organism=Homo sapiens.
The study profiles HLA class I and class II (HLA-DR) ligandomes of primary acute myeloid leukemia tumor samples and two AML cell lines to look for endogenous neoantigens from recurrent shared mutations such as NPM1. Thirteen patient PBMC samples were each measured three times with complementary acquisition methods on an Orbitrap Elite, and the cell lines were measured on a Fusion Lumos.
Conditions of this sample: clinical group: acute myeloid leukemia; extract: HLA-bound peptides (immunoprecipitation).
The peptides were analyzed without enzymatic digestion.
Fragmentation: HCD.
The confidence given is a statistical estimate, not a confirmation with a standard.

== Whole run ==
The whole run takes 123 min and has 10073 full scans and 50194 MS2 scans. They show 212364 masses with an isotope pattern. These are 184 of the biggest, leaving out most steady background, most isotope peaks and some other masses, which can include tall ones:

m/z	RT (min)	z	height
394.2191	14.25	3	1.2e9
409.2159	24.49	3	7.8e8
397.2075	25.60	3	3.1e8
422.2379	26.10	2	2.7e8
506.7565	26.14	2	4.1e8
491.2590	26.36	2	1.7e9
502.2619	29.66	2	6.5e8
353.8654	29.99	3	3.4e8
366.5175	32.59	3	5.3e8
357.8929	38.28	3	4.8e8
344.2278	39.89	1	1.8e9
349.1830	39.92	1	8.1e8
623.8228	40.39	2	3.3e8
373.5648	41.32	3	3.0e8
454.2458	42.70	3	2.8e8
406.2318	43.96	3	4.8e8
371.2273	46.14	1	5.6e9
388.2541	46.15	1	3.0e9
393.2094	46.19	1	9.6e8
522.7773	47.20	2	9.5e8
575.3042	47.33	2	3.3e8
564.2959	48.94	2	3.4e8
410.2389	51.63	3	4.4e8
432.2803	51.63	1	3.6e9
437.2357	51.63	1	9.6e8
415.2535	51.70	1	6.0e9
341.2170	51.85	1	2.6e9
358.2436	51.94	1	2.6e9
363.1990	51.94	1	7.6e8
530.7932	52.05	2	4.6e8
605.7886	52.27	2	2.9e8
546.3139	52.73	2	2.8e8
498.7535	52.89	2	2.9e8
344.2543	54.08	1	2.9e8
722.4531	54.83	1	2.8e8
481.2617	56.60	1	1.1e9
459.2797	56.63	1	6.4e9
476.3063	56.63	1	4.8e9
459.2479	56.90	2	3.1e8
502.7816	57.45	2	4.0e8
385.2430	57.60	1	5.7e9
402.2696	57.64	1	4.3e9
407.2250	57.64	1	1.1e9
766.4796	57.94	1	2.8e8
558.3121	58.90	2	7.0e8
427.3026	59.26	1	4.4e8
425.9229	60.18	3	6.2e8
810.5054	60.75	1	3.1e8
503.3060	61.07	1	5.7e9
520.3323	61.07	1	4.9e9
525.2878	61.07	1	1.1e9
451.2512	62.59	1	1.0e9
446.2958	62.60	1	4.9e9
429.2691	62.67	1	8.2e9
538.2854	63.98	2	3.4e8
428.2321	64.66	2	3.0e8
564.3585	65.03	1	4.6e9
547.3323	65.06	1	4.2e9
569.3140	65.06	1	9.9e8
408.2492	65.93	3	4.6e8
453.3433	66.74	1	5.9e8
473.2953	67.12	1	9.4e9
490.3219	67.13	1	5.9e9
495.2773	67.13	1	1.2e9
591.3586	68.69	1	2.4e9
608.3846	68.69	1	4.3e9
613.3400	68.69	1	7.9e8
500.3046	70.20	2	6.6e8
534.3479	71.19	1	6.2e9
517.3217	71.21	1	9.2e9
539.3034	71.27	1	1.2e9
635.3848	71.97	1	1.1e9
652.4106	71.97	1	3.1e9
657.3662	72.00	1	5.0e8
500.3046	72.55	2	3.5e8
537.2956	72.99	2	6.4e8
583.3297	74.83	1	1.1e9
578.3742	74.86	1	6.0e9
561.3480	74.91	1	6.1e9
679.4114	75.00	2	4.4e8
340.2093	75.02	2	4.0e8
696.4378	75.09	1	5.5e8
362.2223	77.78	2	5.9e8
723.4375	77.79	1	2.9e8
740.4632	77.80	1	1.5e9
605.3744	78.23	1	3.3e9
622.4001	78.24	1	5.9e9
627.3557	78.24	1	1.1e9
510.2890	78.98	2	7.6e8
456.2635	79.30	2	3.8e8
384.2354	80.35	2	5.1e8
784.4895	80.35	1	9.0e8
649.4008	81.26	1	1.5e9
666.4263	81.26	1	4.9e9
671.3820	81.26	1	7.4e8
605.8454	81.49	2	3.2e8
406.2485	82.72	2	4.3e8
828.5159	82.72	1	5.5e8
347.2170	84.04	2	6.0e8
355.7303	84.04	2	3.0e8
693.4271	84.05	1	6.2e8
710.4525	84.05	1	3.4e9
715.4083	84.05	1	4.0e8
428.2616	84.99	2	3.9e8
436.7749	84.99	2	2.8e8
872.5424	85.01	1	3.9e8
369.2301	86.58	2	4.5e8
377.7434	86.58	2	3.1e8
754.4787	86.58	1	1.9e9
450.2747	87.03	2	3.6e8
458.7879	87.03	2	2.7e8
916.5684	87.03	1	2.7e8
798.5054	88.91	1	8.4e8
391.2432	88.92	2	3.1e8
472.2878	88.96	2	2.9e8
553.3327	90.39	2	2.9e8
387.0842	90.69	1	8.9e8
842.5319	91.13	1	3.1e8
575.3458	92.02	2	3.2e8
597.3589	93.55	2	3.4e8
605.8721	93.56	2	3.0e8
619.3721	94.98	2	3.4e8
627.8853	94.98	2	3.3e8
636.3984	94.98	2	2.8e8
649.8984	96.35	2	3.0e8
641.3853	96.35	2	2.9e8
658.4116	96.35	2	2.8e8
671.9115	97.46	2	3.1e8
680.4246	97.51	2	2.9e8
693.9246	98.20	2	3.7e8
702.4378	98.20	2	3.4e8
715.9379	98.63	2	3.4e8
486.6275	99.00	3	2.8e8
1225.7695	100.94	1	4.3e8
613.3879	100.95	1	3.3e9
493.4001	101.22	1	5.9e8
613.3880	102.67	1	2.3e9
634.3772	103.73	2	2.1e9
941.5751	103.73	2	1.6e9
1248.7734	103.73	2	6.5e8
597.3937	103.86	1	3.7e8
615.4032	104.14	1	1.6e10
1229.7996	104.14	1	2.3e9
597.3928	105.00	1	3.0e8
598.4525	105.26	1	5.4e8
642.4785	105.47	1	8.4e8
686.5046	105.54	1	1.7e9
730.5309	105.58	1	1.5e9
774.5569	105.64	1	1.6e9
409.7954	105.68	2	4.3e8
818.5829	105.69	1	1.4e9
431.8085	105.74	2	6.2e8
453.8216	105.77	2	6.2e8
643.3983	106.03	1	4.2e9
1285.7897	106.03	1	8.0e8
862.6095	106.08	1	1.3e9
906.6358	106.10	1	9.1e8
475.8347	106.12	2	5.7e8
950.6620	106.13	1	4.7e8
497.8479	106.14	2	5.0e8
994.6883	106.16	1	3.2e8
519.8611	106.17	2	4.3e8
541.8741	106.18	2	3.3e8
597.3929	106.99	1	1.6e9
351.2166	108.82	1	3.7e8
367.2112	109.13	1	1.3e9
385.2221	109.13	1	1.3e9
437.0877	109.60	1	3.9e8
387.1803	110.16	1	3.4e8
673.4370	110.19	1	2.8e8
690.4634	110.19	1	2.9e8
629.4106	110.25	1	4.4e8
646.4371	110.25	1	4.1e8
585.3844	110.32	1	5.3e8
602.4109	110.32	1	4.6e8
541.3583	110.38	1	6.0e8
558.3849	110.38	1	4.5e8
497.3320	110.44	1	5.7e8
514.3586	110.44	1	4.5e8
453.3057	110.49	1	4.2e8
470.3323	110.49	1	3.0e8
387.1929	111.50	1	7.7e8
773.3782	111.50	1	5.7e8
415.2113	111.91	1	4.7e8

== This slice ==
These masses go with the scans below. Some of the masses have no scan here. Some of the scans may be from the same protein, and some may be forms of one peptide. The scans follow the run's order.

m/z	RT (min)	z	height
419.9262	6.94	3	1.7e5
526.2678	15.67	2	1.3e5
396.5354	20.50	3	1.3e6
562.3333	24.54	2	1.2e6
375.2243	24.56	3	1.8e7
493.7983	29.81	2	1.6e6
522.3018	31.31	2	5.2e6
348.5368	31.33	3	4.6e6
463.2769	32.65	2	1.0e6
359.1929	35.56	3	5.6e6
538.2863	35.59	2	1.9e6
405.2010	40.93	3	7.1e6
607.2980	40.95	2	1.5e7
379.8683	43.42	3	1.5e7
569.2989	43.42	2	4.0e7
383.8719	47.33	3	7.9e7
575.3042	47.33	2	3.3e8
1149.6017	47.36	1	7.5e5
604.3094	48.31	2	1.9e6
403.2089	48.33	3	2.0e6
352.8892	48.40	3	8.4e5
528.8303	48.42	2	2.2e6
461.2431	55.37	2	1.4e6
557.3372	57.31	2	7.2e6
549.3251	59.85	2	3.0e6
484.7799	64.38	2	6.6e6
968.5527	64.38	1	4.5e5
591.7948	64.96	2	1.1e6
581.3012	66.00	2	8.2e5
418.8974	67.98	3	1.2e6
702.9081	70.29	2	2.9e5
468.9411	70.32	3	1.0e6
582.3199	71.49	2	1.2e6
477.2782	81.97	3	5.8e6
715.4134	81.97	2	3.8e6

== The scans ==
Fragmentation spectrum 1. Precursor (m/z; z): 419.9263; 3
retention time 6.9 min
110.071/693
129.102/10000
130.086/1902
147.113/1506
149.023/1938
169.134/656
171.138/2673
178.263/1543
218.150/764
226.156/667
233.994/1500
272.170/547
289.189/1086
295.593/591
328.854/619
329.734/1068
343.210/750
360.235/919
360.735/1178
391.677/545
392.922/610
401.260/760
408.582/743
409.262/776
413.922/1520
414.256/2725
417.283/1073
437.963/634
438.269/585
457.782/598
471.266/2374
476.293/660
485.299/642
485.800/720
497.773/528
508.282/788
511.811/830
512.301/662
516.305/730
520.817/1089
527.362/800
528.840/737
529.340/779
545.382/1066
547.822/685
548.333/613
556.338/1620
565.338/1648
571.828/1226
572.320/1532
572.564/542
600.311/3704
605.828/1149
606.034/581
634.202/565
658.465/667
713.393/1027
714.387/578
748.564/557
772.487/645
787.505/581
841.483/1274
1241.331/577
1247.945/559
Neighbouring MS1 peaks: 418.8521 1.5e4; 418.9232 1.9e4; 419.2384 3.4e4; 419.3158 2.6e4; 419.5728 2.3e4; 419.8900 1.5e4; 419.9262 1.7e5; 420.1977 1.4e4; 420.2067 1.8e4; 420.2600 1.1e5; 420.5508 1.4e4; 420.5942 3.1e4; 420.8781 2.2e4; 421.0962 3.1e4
Rank 1: RVSQELKKAAK
Probability correct: 0.99
Alternatives: n/a
Protein: Protein Atg16l2 (ATG16L2, Q8NAA4)
Interpreted peaks: y1-H2O (129.102), b5 (600.311), parent-NH3+++ (414.256), b4 (471.266), y1-NH3 (130.086), b10++ (556.338), a5 (572.320), parent-H2O+++ (413.922), y1 (147.113), b7 (841.483), b9++ (520.817), y3 (289.189), y4 (417.283), y6++ (329.734), y5 (545.382), b6 (713.393), b9-H2O++ (511.811), y2 (218.150), b3 (343.210), b8++ isotope (485.800), b10-NH3++ (547.822), y6 (658.465), b9-NH3++ (512.301), b8-H2O++ (476.293), b8++ (485.299), y7 (787.505)

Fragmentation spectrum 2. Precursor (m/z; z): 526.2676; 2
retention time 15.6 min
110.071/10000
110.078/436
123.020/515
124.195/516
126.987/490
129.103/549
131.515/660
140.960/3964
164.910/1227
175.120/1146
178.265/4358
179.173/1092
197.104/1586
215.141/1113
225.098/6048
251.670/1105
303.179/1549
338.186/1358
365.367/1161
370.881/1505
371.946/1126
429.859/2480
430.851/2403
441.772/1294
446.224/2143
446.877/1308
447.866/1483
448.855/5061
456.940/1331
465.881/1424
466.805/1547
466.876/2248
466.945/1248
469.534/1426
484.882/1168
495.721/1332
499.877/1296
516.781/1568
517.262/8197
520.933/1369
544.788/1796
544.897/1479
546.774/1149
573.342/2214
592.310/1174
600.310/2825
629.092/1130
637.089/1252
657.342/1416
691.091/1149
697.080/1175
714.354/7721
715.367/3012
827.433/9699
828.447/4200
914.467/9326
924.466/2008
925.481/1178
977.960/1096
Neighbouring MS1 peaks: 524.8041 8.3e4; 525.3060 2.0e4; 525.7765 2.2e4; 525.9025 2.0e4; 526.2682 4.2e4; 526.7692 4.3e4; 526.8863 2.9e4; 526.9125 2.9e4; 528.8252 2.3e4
Rank 1: HSIGGAPEQR
Probability correct: 0.99
Alternatives: n/a
Protein: Protein Atg16l2 (ATG16L2, Q8NAA4)
Interpreted peaks: imm H (110.071), y8 (827.433), y9 (914.467), parent-H2O++ (517.262), y7 (714.354), b2 (225.098), y5 (600.310), a2 (197.104), y2 (303.179), y6 (657.342), b3 (338.186), y1 (175.120)

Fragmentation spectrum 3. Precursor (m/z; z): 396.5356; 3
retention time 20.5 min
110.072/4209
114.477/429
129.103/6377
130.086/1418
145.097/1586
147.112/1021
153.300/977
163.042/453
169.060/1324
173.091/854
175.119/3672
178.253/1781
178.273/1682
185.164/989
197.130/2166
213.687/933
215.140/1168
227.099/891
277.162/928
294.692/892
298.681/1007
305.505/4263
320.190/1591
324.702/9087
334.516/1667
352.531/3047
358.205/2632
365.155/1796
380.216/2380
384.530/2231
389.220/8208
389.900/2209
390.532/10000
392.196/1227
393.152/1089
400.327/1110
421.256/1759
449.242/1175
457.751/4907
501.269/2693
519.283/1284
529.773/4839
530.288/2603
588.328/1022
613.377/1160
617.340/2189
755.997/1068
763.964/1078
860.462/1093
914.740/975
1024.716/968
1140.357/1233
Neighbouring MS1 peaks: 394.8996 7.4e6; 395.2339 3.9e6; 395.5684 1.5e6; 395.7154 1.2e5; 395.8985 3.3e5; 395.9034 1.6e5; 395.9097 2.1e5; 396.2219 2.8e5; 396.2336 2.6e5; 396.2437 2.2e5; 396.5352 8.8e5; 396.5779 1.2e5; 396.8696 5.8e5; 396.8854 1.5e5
Rank 1: EGSHEARVFR
Probability correct: 0.99
Alternatives: n/a
Protein: Phenylalanine--tRNA ligase alpha subunit (FARSA, Q9Y285)
Interpreted peaks: parent-H2O+++ (390.532), y5++ (324.702), y6++ (389.220), y7++ (457.751), y9++ (529.773), y7+++ (305.505), imm H (110.072), y1 (175.119), y8++ (501.269), y6-H2O++ (380.216), y3 (421.256), y8+++ (334.516), b2-H2O (169.060), y7-NH3++ (449.242), b4-H2O (393.152)

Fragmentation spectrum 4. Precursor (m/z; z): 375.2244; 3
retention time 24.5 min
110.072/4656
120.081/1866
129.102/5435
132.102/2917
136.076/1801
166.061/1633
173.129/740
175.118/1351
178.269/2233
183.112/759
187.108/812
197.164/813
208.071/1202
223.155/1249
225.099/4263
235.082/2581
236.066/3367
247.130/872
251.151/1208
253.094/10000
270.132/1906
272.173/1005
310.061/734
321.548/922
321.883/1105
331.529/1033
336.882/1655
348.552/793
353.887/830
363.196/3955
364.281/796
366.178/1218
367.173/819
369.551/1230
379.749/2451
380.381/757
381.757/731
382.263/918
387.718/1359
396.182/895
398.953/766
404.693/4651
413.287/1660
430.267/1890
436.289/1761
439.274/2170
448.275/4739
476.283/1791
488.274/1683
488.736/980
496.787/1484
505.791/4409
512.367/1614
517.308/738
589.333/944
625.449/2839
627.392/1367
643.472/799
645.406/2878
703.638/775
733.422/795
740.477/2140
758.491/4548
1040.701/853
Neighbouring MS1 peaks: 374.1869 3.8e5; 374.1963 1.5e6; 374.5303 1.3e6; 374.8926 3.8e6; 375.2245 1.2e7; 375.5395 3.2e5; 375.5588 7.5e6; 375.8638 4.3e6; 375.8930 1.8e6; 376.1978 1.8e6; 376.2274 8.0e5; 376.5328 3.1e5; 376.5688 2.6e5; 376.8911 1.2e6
Rank 1: DHLKRVKDL
Probability correct: 0.95
Alternatives: n/a
Protein: Zinc finger protein RFP (TRIM27, P14373)
Interpreted peaks: b2 (253.094), imm H (110.072), y6 (758.491), a2 (225.099), y1 (132.102), b2-H2O (235.082), y6++ (379.749), b7++ (439.274), y6-H2O (740.477), b7-H2O++ (430.267), y7++ (436.289), b8-NH3++ (488.274), y8+++ (336.882), internal-KRVK (512.367), b8++ (496.787), parent-NH3+++ (369.551), b3 (366.178), y2 (247.130)

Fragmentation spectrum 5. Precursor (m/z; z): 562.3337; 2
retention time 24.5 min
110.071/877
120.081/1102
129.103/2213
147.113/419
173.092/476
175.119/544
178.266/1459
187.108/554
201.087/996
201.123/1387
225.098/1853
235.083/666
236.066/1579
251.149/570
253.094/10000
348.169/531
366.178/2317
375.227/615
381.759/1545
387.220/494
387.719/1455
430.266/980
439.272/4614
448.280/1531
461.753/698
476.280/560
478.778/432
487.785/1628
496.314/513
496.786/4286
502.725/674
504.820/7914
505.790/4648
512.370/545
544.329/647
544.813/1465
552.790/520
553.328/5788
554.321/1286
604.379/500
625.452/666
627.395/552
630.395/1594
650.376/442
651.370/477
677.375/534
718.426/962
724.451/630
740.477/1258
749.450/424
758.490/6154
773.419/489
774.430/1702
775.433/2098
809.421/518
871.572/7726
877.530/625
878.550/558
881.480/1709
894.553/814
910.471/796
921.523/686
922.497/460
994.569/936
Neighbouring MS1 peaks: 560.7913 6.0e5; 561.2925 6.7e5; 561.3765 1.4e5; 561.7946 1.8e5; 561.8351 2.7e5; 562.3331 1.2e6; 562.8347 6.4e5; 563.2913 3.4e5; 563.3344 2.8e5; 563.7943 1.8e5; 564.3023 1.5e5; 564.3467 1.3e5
Same neutral mass as scan 4, at another charge and at about the same time. The peaks in common include that scan's b2, b3, b7++, b8++ and y6.
Rank 1: DHLKRVKDL
Probability correct: 0.99
Alternatives: n/a
Protein: Zinc finger protein RFP (TRIM27, P14373)
Interpreted peaks: b2 (253.094), y8++ (504.820), y7 (871.572), y6 (758.490), parent-H2O++ (553.328), b7++ (439.272), b8++ (496.786), b3 (366.178), a2 (225.098), b8-H2O++ (487.785), y5 (630.395), y6-H2O (740.477), b7-H2O++ (430.266), imm H (110.071), b2-H2O (235.083), b7 (877.530), y3 (375.227), internal-HL (251.149), internal-KRVK (512.370), b3-H2O (348.169), b5 (650.376), b6 (749.450)

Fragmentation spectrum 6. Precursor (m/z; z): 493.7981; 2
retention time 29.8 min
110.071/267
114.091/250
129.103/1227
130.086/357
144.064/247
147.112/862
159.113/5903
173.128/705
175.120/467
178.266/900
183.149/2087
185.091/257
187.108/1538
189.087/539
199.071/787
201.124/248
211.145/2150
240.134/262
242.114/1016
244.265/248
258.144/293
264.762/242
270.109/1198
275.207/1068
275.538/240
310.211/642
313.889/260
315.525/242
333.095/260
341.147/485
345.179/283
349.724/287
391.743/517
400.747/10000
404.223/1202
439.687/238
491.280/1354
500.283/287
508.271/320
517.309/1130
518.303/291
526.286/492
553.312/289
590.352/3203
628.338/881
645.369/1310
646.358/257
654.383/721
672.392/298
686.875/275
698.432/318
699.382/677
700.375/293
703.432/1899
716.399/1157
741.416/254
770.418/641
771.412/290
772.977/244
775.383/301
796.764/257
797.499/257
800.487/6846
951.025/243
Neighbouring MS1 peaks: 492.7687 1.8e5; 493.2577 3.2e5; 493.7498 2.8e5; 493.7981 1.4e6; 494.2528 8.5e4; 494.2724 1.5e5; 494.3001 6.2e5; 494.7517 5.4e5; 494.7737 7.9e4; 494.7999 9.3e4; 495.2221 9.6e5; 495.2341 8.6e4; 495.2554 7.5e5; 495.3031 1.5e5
Rank 1: SVPLVSEKK
Probability correct: 0.99
Alternatives: n/a
Protein: DDB1- and CUL4-associated factor 13 (DCAF13, Q9NV06)
Interpreted peaks: y7++ (400.747), y7 (800.487), a2 (159.113), y5 (590.352), internal-PL (211.145), internal-PL-CO (183.149), y6 (703.432), b2 (187.108), y4 (491.280), y1-H2O (129.103), y2 (275.207), y1 (147.112), internal-PLVSEK (654.383), internal-VPL (310.211), y7-H2O++ (391.743), internal-PLVSE (526.286), y1-NH3 (130.086), internal-EK (258.144), internal-SEK (345.179), internal-EK-H2O (240.134)

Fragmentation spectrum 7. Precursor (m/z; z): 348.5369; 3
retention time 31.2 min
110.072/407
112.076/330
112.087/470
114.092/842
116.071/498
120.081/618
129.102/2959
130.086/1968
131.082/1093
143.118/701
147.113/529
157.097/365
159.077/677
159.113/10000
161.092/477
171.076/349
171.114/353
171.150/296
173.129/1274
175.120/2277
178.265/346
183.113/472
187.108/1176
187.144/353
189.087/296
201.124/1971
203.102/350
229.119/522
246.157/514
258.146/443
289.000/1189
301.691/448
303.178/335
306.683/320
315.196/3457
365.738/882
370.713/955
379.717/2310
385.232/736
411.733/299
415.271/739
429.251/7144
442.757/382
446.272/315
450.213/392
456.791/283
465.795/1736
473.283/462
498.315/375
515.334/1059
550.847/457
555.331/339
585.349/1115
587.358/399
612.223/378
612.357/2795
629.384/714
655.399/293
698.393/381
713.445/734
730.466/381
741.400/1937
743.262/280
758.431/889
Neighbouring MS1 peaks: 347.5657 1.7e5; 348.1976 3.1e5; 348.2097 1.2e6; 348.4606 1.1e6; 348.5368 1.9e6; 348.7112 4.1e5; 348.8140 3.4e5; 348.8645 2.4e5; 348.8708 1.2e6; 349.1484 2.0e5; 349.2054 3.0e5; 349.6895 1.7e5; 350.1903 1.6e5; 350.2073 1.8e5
Rank 1: SVVEGGLRAR
Probability correct: 0.99
Alternatives: n/a
Protein: Superkiller complex protein 2 (SKIC2, Q15477)
Interpreted peaks: a2 (159.113), y8++ (429.251), y6++ (315.196), y6-NH3 (612.357), y7++ (379.717), y1 (175.120), internal-VE-CO (201.124), y7-NH3 (741.400), b2 (187.108), y7-H2O++ (370.713), y7 (758.431), y3-NH3 (385.232), y6 (629.384), internal-GL-CO (143.118), internal-VE (229.119), y2 (246.157), imm R-NH3 (112.087), y4-NH3 (498.315), internal-GL (171.114), y5-NH3 (555.331), y6-NH3++ (306.683)

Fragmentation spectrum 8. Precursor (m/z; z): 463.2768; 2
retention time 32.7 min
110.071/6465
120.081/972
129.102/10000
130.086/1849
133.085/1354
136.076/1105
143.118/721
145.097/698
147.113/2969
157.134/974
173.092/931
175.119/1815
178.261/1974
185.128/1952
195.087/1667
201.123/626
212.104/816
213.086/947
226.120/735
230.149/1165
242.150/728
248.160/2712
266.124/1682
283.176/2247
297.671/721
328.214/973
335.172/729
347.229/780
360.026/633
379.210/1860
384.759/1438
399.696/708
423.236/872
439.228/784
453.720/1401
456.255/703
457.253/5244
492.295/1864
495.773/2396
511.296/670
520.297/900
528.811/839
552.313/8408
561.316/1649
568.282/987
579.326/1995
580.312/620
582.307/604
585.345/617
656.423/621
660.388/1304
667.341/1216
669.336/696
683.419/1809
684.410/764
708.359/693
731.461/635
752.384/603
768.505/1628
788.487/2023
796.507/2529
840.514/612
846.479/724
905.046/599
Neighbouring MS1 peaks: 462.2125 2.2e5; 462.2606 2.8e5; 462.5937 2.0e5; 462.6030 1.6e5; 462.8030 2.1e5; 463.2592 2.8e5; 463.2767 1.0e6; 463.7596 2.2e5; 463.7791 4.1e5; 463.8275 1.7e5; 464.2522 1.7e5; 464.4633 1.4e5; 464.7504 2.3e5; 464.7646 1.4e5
Rank 1: HGAIISVTK
Probability correct: 0.99
Alternatives: n/a
Protein: Ribonuclease P protein subunit p29 (POP4, O95707)
Interpreted peaks: y1-H2O (129.102), imm H (110.071), y1 (147.113), y2 (248.160), y8 (788.487), b6 (579.326), b5 (492.295), b4 (379.210), y1-NH3 (130.086), b3 (266.124), b2 (195.087), b6-H2O (561.316), b7-H2O (660.388), y2-H2O (230.149), y3 (347.229), internal-GAI (242.150), y7 (731.461)

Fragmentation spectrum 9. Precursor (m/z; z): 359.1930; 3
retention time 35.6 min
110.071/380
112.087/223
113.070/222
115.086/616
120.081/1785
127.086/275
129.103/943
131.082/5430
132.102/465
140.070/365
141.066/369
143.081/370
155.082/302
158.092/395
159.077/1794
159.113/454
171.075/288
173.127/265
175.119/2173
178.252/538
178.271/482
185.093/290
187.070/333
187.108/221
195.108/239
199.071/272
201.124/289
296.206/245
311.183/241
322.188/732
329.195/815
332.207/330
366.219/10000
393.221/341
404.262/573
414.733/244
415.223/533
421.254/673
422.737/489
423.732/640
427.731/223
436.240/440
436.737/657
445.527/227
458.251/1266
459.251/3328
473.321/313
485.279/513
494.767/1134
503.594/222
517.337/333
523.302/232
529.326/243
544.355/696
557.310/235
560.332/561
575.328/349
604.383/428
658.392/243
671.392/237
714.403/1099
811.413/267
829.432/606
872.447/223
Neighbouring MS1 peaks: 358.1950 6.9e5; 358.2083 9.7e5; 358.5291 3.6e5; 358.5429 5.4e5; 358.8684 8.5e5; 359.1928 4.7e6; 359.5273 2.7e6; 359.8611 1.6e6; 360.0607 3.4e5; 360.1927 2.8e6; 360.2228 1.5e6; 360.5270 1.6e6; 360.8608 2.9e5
Rank 1: SAADGPRVFR
Probability correct: 0.99
Alternatives: n/a
Protein: Phenylalanine--tRNA ligase alpha subunit (FARSA, Q9Y285)
Interpreted peaks: y6++ (366.219), a2 (131.082), y8++ (459.251), y1 (175.119), b2 (159.077), imm F (120.081), y9++ (494.767), y6-NH3 (714.403), y5-NH3++ (329.195), y2 (322.188), y3 (421.254), y7++ (423.732), internal-AA-CO (115.086), y7-NH3 (829.432), y4-NH3 (560.332), y7-NH3++ (415.223), y1-NH3 (158.092), internal-AA (143.081), b2-H2O (141.066), internal-AD (187.070), internal-GP (155.082), internal-GP-CO (127.086), internal-GPR (311.183), imm R-NH3 (112.087)

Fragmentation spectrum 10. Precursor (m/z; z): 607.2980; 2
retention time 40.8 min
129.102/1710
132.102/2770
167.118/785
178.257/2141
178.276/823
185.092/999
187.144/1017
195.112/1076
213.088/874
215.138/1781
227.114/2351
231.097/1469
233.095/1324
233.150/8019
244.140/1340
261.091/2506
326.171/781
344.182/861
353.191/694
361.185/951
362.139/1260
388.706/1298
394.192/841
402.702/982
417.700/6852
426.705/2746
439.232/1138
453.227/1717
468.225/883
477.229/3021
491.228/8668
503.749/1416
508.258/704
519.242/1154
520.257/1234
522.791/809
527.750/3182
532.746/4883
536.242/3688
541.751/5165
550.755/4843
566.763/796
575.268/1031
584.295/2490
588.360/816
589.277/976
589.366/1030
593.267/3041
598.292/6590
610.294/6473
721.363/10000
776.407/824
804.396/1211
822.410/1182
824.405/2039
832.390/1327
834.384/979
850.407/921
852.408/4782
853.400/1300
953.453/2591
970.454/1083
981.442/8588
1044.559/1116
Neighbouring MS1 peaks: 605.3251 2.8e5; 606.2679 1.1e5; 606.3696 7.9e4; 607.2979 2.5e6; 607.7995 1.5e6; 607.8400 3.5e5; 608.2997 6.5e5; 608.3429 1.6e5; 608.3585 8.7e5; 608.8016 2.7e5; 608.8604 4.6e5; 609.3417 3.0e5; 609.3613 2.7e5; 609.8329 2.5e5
Rank 1: SRYEGKMETL
Probability correct: 0.99
Alternatives: n/a
Protein: E3 ubiquitin-protein ligase CBL (CBL, P22681)
Interpreted peaks: b6 (721.363), b8++ (491.228), b8 (981.442), y2 (233.150), b7-H2O++ (417.700), parent-H2O++ (598.292), b9++ (541.751), b9-H2O++ (532.746), b7 (852.408), b4 (536.242), b5 (593.267), y1 (132.102), b7++ (426.705), a8 (953.453), internal-ME (261.091), b2-NH3 (227.114), a7 (824.405), y2-H2O (215.138), internal-ET (231.097), b2 (244.140), internal-ME-CO (233.095), internal-MET (362.139), y8 (970.454), b7-H2O (834.384), b6++ (361.185), internal-ET-H2O (213.088), y3-H2O (344.182)

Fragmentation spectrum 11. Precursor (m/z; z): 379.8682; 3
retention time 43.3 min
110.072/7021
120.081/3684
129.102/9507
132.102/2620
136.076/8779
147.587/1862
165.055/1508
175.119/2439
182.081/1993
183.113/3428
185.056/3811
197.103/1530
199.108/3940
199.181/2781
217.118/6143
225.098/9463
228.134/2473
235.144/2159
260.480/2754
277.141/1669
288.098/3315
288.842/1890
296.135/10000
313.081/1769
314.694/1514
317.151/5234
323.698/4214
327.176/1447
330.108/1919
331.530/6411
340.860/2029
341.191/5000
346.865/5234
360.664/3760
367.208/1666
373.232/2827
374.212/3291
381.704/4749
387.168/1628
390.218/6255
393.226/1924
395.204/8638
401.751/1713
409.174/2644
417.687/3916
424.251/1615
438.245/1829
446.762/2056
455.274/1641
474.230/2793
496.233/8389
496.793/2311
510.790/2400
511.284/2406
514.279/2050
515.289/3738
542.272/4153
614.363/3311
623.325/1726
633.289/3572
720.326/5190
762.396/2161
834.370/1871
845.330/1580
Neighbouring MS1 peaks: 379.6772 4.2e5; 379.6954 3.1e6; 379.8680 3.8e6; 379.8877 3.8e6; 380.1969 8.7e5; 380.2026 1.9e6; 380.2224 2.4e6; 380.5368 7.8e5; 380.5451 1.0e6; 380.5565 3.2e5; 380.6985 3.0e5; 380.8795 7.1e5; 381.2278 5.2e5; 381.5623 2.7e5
Rank 1: DNYVRETKL
Probability correct: 0.90
Alternatives: n/a
Protein: DDB1- and CUL4-associated factor 13 (DCAF13, Q9NV06)
Interpreted peaks: imm Y (136.076), y5++ (323.698), y6++ (373.232), y1 (132.102), y5-H2O++ (314.694)

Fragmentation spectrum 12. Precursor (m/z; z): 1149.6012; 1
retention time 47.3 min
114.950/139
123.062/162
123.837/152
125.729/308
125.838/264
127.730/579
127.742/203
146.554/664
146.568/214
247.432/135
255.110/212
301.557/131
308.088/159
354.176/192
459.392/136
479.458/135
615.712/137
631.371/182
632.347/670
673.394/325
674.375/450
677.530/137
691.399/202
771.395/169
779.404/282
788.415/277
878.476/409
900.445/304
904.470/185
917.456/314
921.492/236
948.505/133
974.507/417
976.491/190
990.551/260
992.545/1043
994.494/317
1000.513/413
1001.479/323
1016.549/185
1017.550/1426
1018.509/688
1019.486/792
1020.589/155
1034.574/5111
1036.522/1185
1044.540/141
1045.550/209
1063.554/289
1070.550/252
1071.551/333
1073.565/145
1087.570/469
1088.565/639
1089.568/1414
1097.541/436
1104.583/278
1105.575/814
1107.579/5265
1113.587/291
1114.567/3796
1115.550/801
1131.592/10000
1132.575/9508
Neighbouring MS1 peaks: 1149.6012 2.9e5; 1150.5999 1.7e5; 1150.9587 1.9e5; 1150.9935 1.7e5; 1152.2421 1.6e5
Rank 1: DRVFRNETL
Probability correct: 0.99
Alternatives: n/a
Protein: Phenylalanine--tRNA ligase alpha subunit (FARSA, Q9Y285)
Interpreted peaks: parent-H2O (1131.592), parent-NH3 (1132.575), y8 (1034.574), y8-NH3 (1017.550), b8 (1018.509), y5 (632.347), b5 (674.375), y7 (878.476), b8-NH3 (1001.479), b7 (917.456), b7-NH3 (900.445), y6 (779.404), b6 (788.415), b6-NH3 (771.395)

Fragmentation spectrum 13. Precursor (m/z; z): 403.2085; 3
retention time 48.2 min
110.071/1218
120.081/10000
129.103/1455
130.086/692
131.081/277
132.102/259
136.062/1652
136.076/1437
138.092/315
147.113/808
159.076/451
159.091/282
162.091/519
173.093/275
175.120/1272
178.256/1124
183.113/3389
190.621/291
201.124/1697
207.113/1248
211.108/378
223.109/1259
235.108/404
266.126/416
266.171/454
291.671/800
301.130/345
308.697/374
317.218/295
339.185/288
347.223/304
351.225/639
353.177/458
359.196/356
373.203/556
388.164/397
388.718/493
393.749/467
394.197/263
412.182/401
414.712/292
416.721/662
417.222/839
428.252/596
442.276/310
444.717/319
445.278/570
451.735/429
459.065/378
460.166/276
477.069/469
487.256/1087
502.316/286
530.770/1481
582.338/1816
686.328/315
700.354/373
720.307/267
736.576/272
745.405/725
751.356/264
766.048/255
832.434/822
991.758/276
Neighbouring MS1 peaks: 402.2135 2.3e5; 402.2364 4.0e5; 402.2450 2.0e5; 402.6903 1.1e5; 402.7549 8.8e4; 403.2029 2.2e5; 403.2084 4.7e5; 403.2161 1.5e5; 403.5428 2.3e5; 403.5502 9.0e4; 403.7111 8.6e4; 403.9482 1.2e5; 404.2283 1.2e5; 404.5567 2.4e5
Rank 1: EVFSYHQGLK
Probability correct: 0.99
Alternatives: n/a
Protein: Phenylalanine--tRNA ligase alpha subunit (FARSA, Q9Y285)
Interpreted peaks: imm F (120.081), y5 (582.338), a2 (201.124), y1-H2O (129.103), imm Y (136.076), internal-FS-CO (207.113), imm H (110.071), y7 (832.434), y1 (147.113), y5++ (291.671), y6 (745.405), y1-NH3 (130.086), y7++ (416.721), y4-NH3 (428.252), y4 (445.278), y6++ (373.203), internal-HQ (266.126), internal-FS (235.108), internal-SYH (388.164), b2-H2O (211.108), internal-YH (301.130), y3 (317.218)

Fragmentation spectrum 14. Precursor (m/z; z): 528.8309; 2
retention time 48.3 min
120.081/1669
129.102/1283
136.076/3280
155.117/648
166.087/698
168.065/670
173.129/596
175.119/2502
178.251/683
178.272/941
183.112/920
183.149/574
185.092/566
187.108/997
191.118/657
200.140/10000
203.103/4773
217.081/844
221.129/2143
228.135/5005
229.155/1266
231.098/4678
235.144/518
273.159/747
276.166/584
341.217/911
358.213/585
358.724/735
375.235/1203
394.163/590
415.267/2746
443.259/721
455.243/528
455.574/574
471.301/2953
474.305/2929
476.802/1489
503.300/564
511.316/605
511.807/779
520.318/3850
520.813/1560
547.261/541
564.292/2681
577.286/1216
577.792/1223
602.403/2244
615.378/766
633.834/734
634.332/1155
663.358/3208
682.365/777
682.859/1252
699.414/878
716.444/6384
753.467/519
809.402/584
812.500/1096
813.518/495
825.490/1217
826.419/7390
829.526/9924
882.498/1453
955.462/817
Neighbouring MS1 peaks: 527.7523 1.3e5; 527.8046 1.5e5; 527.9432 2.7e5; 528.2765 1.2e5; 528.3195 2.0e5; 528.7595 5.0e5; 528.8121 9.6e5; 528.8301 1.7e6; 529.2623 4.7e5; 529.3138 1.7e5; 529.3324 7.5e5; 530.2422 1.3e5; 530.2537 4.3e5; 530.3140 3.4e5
Rank 1: NILNKVVTR
Probability correct: 0.99
Alternatives: n/a
Protein: Calpain small subunit 1 (CAPNS1, P04632)
Interpreted peaks: a2 (200.140), y7 (829.526), y6 (716.444), b2 (228.135), parent-NH3++ (520.318), y4 (474.305), y7++ (415.267), y1 (175.119), y5 (602.403), y3 (375.235), y7-NH3 (812.500), b3 (341.217), y6-NH3 (699.414), y6++ (358.724), y3-NH3 (358.213), y2 (276.166)

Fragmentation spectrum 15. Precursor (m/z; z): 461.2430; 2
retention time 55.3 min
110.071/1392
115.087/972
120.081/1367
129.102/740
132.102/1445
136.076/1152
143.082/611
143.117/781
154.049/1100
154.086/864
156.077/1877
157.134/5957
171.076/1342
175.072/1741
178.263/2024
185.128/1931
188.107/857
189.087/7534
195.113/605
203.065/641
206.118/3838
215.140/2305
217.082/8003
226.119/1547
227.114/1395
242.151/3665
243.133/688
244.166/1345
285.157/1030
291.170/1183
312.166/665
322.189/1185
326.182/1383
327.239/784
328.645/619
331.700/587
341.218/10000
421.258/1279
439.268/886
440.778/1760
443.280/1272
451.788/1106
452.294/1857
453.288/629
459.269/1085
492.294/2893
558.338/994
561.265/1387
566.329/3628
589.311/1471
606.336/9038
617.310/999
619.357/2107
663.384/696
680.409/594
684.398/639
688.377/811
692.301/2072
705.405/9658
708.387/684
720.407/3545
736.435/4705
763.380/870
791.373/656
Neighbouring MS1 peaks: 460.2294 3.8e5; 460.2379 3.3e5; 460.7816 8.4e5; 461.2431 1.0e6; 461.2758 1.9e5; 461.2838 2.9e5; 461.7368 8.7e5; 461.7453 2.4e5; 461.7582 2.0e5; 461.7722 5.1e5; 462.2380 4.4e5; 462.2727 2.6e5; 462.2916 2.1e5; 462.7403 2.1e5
Rank 1: SEVNAVRF
Probability correct: 0.95
Alternatives: n/a
Protein: Protein Atg16l2 (ATG16L2, Q8NAA4)
Interpreted peaks: y6 (705.405), y5 (606.336), b2 (217.082), a2 (189.087), y4 (492.294), y5-NH3 (589.311), imm F (120.081), y3 (421.258), y2 (322.189), internal-VNA (285.157), y6-NH3 (688.377)

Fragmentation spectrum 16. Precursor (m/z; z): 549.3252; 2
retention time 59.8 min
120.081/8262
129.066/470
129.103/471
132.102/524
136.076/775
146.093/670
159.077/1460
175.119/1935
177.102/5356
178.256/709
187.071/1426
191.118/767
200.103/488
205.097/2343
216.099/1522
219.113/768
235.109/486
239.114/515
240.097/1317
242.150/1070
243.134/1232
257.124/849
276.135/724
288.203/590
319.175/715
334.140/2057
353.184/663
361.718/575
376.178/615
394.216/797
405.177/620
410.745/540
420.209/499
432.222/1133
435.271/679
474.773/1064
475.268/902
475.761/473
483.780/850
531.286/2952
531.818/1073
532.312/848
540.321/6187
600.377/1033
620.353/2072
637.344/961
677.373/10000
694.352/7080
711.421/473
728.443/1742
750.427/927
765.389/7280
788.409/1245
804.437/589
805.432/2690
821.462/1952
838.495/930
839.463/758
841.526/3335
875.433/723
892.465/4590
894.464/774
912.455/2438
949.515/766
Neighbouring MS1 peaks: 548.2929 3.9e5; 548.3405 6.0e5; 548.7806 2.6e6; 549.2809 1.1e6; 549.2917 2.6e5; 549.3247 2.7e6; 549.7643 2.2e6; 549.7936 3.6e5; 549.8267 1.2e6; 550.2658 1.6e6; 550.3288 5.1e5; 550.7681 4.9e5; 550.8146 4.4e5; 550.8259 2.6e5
Rank 1: QQLQRIAQL
Probability correct: 0.99
Alternatives: n/a
Protein: Mediator of RNA polymerase II transcription subunit 15 (MED15, Q96RN5)
Interpreted peaks: parent-H2O++ (540.321), y7 (841.526), b7-NH3 (821.462), y6 (728.443), b2-NH3 (240.097), y2-NH3 (243.134), y2-H2O (242.150), b8-H2O++ (474.773), y5 (600.377), b5-NH3 (637.344), b7 (838.495), b6-NH3 (750.427), b8-NH3++ (475.268), b8++ (483.780), b2 (257.124), b8-NH3 (949.515), b5-NH3++ (319.175), b3-NH3 (353.184), b7-H2O++ (410.745), y1 (132.102), b2-H2O (239.114), y6-NH3 (711.421)
Probably co-isolated: DAFAYVQER (2+, m/z 549.76): y1 (175.119), b2 (187.071), b3 (334.140), b4 (405.177), y3 (432.222), y4 (531.286), y5 (694.352), y6 (765.389), y7 (912.455)

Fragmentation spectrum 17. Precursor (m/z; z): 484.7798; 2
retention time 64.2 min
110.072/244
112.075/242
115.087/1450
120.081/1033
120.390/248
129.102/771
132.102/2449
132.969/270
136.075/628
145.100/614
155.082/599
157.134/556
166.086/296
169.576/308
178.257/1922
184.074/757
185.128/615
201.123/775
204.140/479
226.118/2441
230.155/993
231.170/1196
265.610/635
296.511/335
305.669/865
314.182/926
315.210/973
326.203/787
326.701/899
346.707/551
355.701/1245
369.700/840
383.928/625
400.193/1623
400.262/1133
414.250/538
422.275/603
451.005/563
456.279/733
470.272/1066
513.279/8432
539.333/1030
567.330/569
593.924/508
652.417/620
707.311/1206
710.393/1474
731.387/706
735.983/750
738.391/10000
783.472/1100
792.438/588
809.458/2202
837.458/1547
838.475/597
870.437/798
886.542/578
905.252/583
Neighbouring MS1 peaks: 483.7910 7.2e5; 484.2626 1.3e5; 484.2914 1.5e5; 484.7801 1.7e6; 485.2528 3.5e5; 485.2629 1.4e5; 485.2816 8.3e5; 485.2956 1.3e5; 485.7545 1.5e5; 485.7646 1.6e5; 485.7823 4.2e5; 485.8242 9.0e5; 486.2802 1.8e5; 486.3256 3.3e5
Rank 1: DRQLPQVL
Probability correct: 0.95
Alternatives: n/a
Protein: Superkiller complex protein 2 (SKIC2, Q15477)
Interpreted peaks: b6 (738.391), b4 (513.279), y1 (132.102), internal-PQ (226.118), a7 (809.458), b3 (400.193), b7 (837.458), a6 (710.393), y2 (231.170), b5++ (305.669), b6++ (369.700), y4 (456.279)

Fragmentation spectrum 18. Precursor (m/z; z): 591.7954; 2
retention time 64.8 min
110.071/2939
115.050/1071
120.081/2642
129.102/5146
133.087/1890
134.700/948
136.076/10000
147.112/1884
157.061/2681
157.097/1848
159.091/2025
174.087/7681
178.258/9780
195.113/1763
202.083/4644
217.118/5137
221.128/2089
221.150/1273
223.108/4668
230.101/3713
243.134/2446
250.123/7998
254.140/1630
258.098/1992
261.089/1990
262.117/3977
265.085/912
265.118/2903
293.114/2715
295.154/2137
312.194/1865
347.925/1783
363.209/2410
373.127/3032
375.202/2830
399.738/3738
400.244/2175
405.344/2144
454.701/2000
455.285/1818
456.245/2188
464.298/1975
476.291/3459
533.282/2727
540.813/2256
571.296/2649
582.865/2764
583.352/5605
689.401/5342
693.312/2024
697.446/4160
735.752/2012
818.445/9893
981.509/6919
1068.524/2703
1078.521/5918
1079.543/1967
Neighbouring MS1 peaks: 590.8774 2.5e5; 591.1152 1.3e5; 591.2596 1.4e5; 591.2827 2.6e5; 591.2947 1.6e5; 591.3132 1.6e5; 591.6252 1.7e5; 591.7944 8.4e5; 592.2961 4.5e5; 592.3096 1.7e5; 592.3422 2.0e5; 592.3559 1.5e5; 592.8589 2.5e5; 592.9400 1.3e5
Rank 1: NSYENVLICK
Probability correct: 0.99
Alternatives: n/a
Protein: Linker for activation of T-cells family member 2 (LAT2, Q9GZY6)
Interpreted peaks: imm Y (136.076), y7 (818.445), y2 (250.123), a2 (174.087), y8 (981.509), y6 (689.401), y1-H2O (129.102), b2 (202.083), y4 (476.291), y9 (1068.524), y3 (363.209), internal-ENVL (456.245), y1 (147.112)

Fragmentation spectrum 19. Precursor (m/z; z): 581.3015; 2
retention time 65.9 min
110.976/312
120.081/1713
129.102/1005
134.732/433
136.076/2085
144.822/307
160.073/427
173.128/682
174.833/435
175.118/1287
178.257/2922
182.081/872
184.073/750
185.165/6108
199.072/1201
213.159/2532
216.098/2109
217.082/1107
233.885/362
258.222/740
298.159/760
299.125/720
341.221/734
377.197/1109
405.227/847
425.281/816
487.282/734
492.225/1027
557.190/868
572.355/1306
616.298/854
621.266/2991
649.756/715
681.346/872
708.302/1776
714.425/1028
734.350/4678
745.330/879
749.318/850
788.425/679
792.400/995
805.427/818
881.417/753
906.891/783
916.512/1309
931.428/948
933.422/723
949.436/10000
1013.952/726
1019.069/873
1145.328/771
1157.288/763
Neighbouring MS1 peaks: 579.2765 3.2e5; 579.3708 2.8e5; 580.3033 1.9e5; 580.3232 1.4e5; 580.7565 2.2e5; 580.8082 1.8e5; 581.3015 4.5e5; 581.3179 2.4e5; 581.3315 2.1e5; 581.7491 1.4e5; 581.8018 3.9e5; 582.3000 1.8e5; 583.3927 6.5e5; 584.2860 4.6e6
Rank 1: LVSQIEDAMR
Probability correct: 0.99
Alternatives: n/a
Protein: Mediator of RNA polymerase II transcription subunit 15 (MED15, Q96RN5)
Interpreted peaks: y8 (949.436), a2 (185.165), y6 (734.350), y5 (621.266), b2 (213.159), internal-SQ (216.098), y1 (175.118), y3 (377.197), y4 (492.225), y8-H2O (931.428)

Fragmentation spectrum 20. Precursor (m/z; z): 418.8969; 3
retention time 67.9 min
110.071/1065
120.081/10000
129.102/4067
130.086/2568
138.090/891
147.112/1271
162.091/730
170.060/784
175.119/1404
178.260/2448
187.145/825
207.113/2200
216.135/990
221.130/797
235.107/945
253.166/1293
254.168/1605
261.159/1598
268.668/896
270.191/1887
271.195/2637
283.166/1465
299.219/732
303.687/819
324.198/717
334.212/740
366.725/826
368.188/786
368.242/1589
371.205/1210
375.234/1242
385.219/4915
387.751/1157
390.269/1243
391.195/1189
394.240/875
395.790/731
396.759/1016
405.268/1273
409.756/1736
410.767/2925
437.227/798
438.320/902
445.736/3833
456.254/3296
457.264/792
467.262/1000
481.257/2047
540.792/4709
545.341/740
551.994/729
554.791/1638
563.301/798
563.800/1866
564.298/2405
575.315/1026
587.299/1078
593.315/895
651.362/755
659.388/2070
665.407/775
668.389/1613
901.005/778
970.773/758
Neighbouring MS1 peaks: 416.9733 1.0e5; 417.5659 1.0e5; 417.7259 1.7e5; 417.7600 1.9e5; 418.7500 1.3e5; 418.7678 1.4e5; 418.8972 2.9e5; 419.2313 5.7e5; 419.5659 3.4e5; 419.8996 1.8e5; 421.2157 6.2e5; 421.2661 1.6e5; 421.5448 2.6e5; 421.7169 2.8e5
Rank 1: RLDAMFRAFK
Probability correct: 0.99
Alternatives: n/a
Protein: Calpain small subunit 1 (CAPNS1, P04632) (or a close relative)
Interpreted peaks: imm F (120.081), b3 (385.219), y9-H2O++ (540.792), y1-H2O (129.102), b7++ (445.736), b4 (456.254), y1-NH3 (130.086), b8++ (481.257), b2 (270.191), b9++ (554.791), y5 (668.389), y4++ (261.159), b2-NH3 (253.166), y1 (147.112), b5 (587.299), b7-NH3++ (437.227), b3-NH3 (368.188), y5-NH3 (651.362)

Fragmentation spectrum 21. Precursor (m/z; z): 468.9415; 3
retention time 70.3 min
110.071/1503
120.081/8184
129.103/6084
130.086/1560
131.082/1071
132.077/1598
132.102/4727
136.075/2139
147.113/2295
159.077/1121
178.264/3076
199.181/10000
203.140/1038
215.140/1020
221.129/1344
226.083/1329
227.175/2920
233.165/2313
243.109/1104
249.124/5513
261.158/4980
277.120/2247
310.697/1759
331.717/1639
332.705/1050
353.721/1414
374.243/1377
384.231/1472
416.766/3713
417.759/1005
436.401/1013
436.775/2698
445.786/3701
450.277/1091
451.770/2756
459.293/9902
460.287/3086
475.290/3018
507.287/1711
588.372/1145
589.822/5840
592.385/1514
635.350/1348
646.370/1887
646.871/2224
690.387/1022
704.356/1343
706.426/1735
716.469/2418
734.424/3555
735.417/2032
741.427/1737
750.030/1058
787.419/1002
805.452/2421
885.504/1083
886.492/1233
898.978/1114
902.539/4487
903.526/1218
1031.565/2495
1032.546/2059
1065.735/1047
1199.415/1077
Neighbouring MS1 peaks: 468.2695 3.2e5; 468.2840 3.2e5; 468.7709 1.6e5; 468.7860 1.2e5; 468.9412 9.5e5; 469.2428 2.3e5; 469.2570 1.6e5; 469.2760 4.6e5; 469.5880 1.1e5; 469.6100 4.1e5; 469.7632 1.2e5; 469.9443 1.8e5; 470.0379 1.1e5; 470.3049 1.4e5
Rank 1: LLFEGEKITINK
Probability correct: 0.99
Alternatives: n/a
Protein: DNA-directed RNA polymerase II subunit RPB11-b2 (POLR2J3, Q9H1A7) (or a close relative)
Interpreted peaks: a2 (199.181), imm F (120.081), y1-H2O (129.103), y10++ (589.822), y2 (261.158), y8 (902.539), y4 (475.290), b2 (227.175), y8++ (451.770), b9 (1031.565), y6 (716.469), y1 (147.113), y11++ isotope (646.871), y11++ (646.370), b9-H2O++ (507.287), y1-NH3 (130.086), b3 (374.243), y5 (588.372), y8-NH3 (885.504), y2++ (131.082)

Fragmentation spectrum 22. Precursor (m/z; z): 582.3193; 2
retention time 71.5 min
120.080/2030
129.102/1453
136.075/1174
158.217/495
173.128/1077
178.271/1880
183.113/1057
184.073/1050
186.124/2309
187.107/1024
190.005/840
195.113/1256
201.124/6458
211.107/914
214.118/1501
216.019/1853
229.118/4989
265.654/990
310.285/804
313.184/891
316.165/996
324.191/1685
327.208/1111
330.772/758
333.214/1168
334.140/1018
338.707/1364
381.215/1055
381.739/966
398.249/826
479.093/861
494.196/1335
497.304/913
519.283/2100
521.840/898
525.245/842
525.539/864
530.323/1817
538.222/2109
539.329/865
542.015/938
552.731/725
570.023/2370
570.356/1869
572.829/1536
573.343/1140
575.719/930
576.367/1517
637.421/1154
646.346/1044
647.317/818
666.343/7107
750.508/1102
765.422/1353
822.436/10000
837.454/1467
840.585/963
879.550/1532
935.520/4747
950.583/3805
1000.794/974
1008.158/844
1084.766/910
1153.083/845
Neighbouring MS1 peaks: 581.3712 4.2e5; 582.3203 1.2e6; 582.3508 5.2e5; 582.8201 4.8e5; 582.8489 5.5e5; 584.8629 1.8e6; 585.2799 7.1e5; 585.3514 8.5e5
Rank 1: EVIGVFGESVK
Probability correct: 0.99
Alternatives: n/a
Protein: Mitochondrial import inner membrane translocase subunit Tim21 (TIMM21, Q9BVV7)
Interpreted peaks: y8 (822.436), y6 (666.343), a2 (201.124), b2 (229.118), y9 (935.520), y5 (519.283), imm F (120.080), b3-H2O (324.191), y1-H2O (129.102), y7 (765.422), y3 (333.214), b4-H2O (381.215), internal-SV (187.107), internal-FGE (334.140), b2-H2O (211.107)

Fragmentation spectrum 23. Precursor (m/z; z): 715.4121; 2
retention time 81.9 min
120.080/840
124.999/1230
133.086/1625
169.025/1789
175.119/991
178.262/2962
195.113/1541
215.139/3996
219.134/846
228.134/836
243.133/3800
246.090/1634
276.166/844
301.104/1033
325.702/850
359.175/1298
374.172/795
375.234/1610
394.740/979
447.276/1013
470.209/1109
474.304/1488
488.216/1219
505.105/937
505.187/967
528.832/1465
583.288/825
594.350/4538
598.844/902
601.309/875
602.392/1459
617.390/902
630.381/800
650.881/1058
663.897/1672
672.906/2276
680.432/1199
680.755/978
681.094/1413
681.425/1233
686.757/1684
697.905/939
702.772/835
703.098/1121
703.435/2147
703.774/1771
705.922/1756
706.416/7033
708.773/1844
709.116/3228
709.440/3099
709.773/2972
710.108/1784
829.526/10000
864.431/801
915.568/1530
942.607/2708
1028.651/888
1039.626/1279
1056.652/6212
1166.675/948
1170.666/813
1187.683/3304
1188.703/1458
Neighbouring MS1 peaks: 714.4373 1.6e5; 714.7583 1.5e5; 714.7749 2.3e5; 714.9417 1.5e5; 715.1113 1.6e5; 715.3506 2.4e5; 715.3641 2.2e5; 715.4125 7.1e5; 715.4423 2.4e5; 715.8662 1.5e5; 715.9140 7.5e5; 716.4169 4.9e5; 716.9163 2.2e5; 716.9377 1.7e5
Compared with scan 14, this peptide measures about 373.16 Da heavier. Recurring here: scan 14's y1, y2, y3, y4, y5 and y7. Shifted by that mass: scan 14's b2 to 601.309 (b5 here).
Rank 1: ELMNILNKVVTR
Probability correct: 0.99
Alternatives: n/a
Protein: Calpain small subunit 1 (CAPNS1, P04632)
Interpreted peaks: y7 (829.526), parent-H2O++ (706.416), y9 (1056.652), y10++ (594.350), a2 (215.139), b2 (243.133), y10 (1187.683), y8 (942.607), internal-MN (246.090), y3 (375.234), y4 (474.304), y9++ (528.832), y5 (602.392), internal-LMN (359.175), y9-NH3 (1039.626), b4 (488.216), b4-H2O (470.209), y11++ (650.881), y1 (175.119), b5 (601.309), y2 (276.166), internal-NI (228.134), b5-H2O (583.288), y10-NH3 (1170.666), b3 (374.172)

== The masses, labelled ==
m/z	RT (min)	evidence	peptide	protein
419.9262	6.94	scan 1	RVSQELKKAAK	ATG16L2
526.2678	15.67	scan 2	HSIGGAPEQR	ATG16L2
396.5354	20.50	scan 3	EGSHEARVFR	FARSA
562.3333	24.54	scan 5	DHLKRVKDL	TRIM27
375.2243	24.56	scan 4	DHLKRVKDL	TRIM27
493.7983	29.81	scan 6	SVPLVSEKK	DCAF13
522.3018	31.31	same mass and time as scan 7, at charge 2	SVVEGGLRAR	SKIC2
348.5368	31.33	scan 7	SVVEGGLRAR	SKIC2
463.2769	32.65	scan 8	HGAIISVTK	POP4
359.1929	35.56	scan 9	SAADGPRVFR	FARSA
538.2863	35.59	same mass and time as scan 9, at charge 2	SAADGPRVFR	FARSA
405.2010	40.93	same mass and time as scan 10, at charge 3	SRYEGKMETL	CBL
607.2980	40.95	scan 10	SRYEGKMETL	CBL
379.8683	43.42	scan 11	DNYVRETKL	DCAF13
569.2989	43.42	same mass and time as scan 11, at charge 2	DNYVRETKL	DCAF13
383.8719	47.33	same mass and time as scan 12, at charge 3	DRVFRNETL	FARSA
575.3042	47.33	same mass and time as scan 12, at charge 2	DRVFRNETL	FARSA
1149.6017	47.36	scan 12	DRVFRNETL	FARSA
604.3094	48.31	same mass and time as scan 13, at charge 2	EVFSYHQGLK	FARSA
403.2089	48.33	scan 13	EVFSYHQGLK	FARSA
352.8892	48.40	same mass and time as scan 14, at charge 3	NILNKVVTR	CAPNS1
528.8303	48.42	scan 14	NILNKVVTR	CAPNS1
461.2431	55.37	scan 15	SEVNAVRF	ATG16L2
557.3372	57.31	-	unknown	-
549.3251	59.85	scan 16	QQLQRIAQL	MED15
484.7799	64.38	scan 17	DRQLPQVL	SKIC2
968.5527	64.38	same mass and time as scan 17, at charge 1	DRQLPQVL	SKIC2
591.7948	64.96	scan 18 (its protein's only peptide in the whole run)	NSYENVLICK	LAT2 (rests on one peptide)
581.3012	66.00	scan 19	LVSQIEDAMR	MED15
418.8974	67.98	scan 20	RLDAMFRAFK	CAPNS1 (or a close relative)
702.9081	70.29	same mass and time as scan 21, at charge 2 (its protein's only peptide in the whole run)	LLFEGEKITINK	POLR2J3 (or a close relative) (rests on one peptide)
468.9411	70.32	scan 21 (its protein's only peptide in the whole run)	LLFEGEKITINK	POLR2J3 (or a close relative) (rests on one peptide)
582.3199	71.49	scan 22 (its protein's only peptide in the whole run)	EVIGVFGESVK	TIMM21 (rests on one peptide)
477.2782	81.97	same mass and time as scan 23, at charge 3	ELMNILNKVVTR	CAPNS1
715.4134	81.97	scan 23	ELMNILNKVVTR	CAPNS1

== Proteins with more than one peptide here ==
- Scans 1, 2 and 15: 3 peptides of Protein Atg16l2 (ATG16L2, Q8NAA4). These scans cover residues 220-230, 303-312 and 337-344 of its 619 residues.
- Scans 3, 9, 12 and 13: 4 peptides of Phenylalanine--tRNA ligase alpha subunit (FARSA, Q9Y285). These scans cover residues 73-82, 118-127, 354-362 and 418-427 of its 508 residues.
- Scans 6 and 11: 2 peptides of DDB1- and CUL4-associated factor 13 (DCAF13, Q9NV06). These scans cover residues 11-19 and 429-437 of its 445 residues.
- Scans 7 and 17: 2 peptides of Superkiller complex protein 2 (SKIC2, Q15477). These scans cover residues 615-622 and 994-1003 of its 1246 residues.
- Scans 14, 20 and 23: 3 peptides of Calpain small subunit 1 (CAPNS1, P04632). These scans cover residues 119-130 and 235-244 of its 268 residues. 1 of the peptides could also come from a close relative.
- Scans 16 and 19: 2 peptides of Mediator of RNA polymerase II transcription subunit 15 (MED15, Q96RN5). These scans cover residues 19-28 and 236-244 of its 788 residues.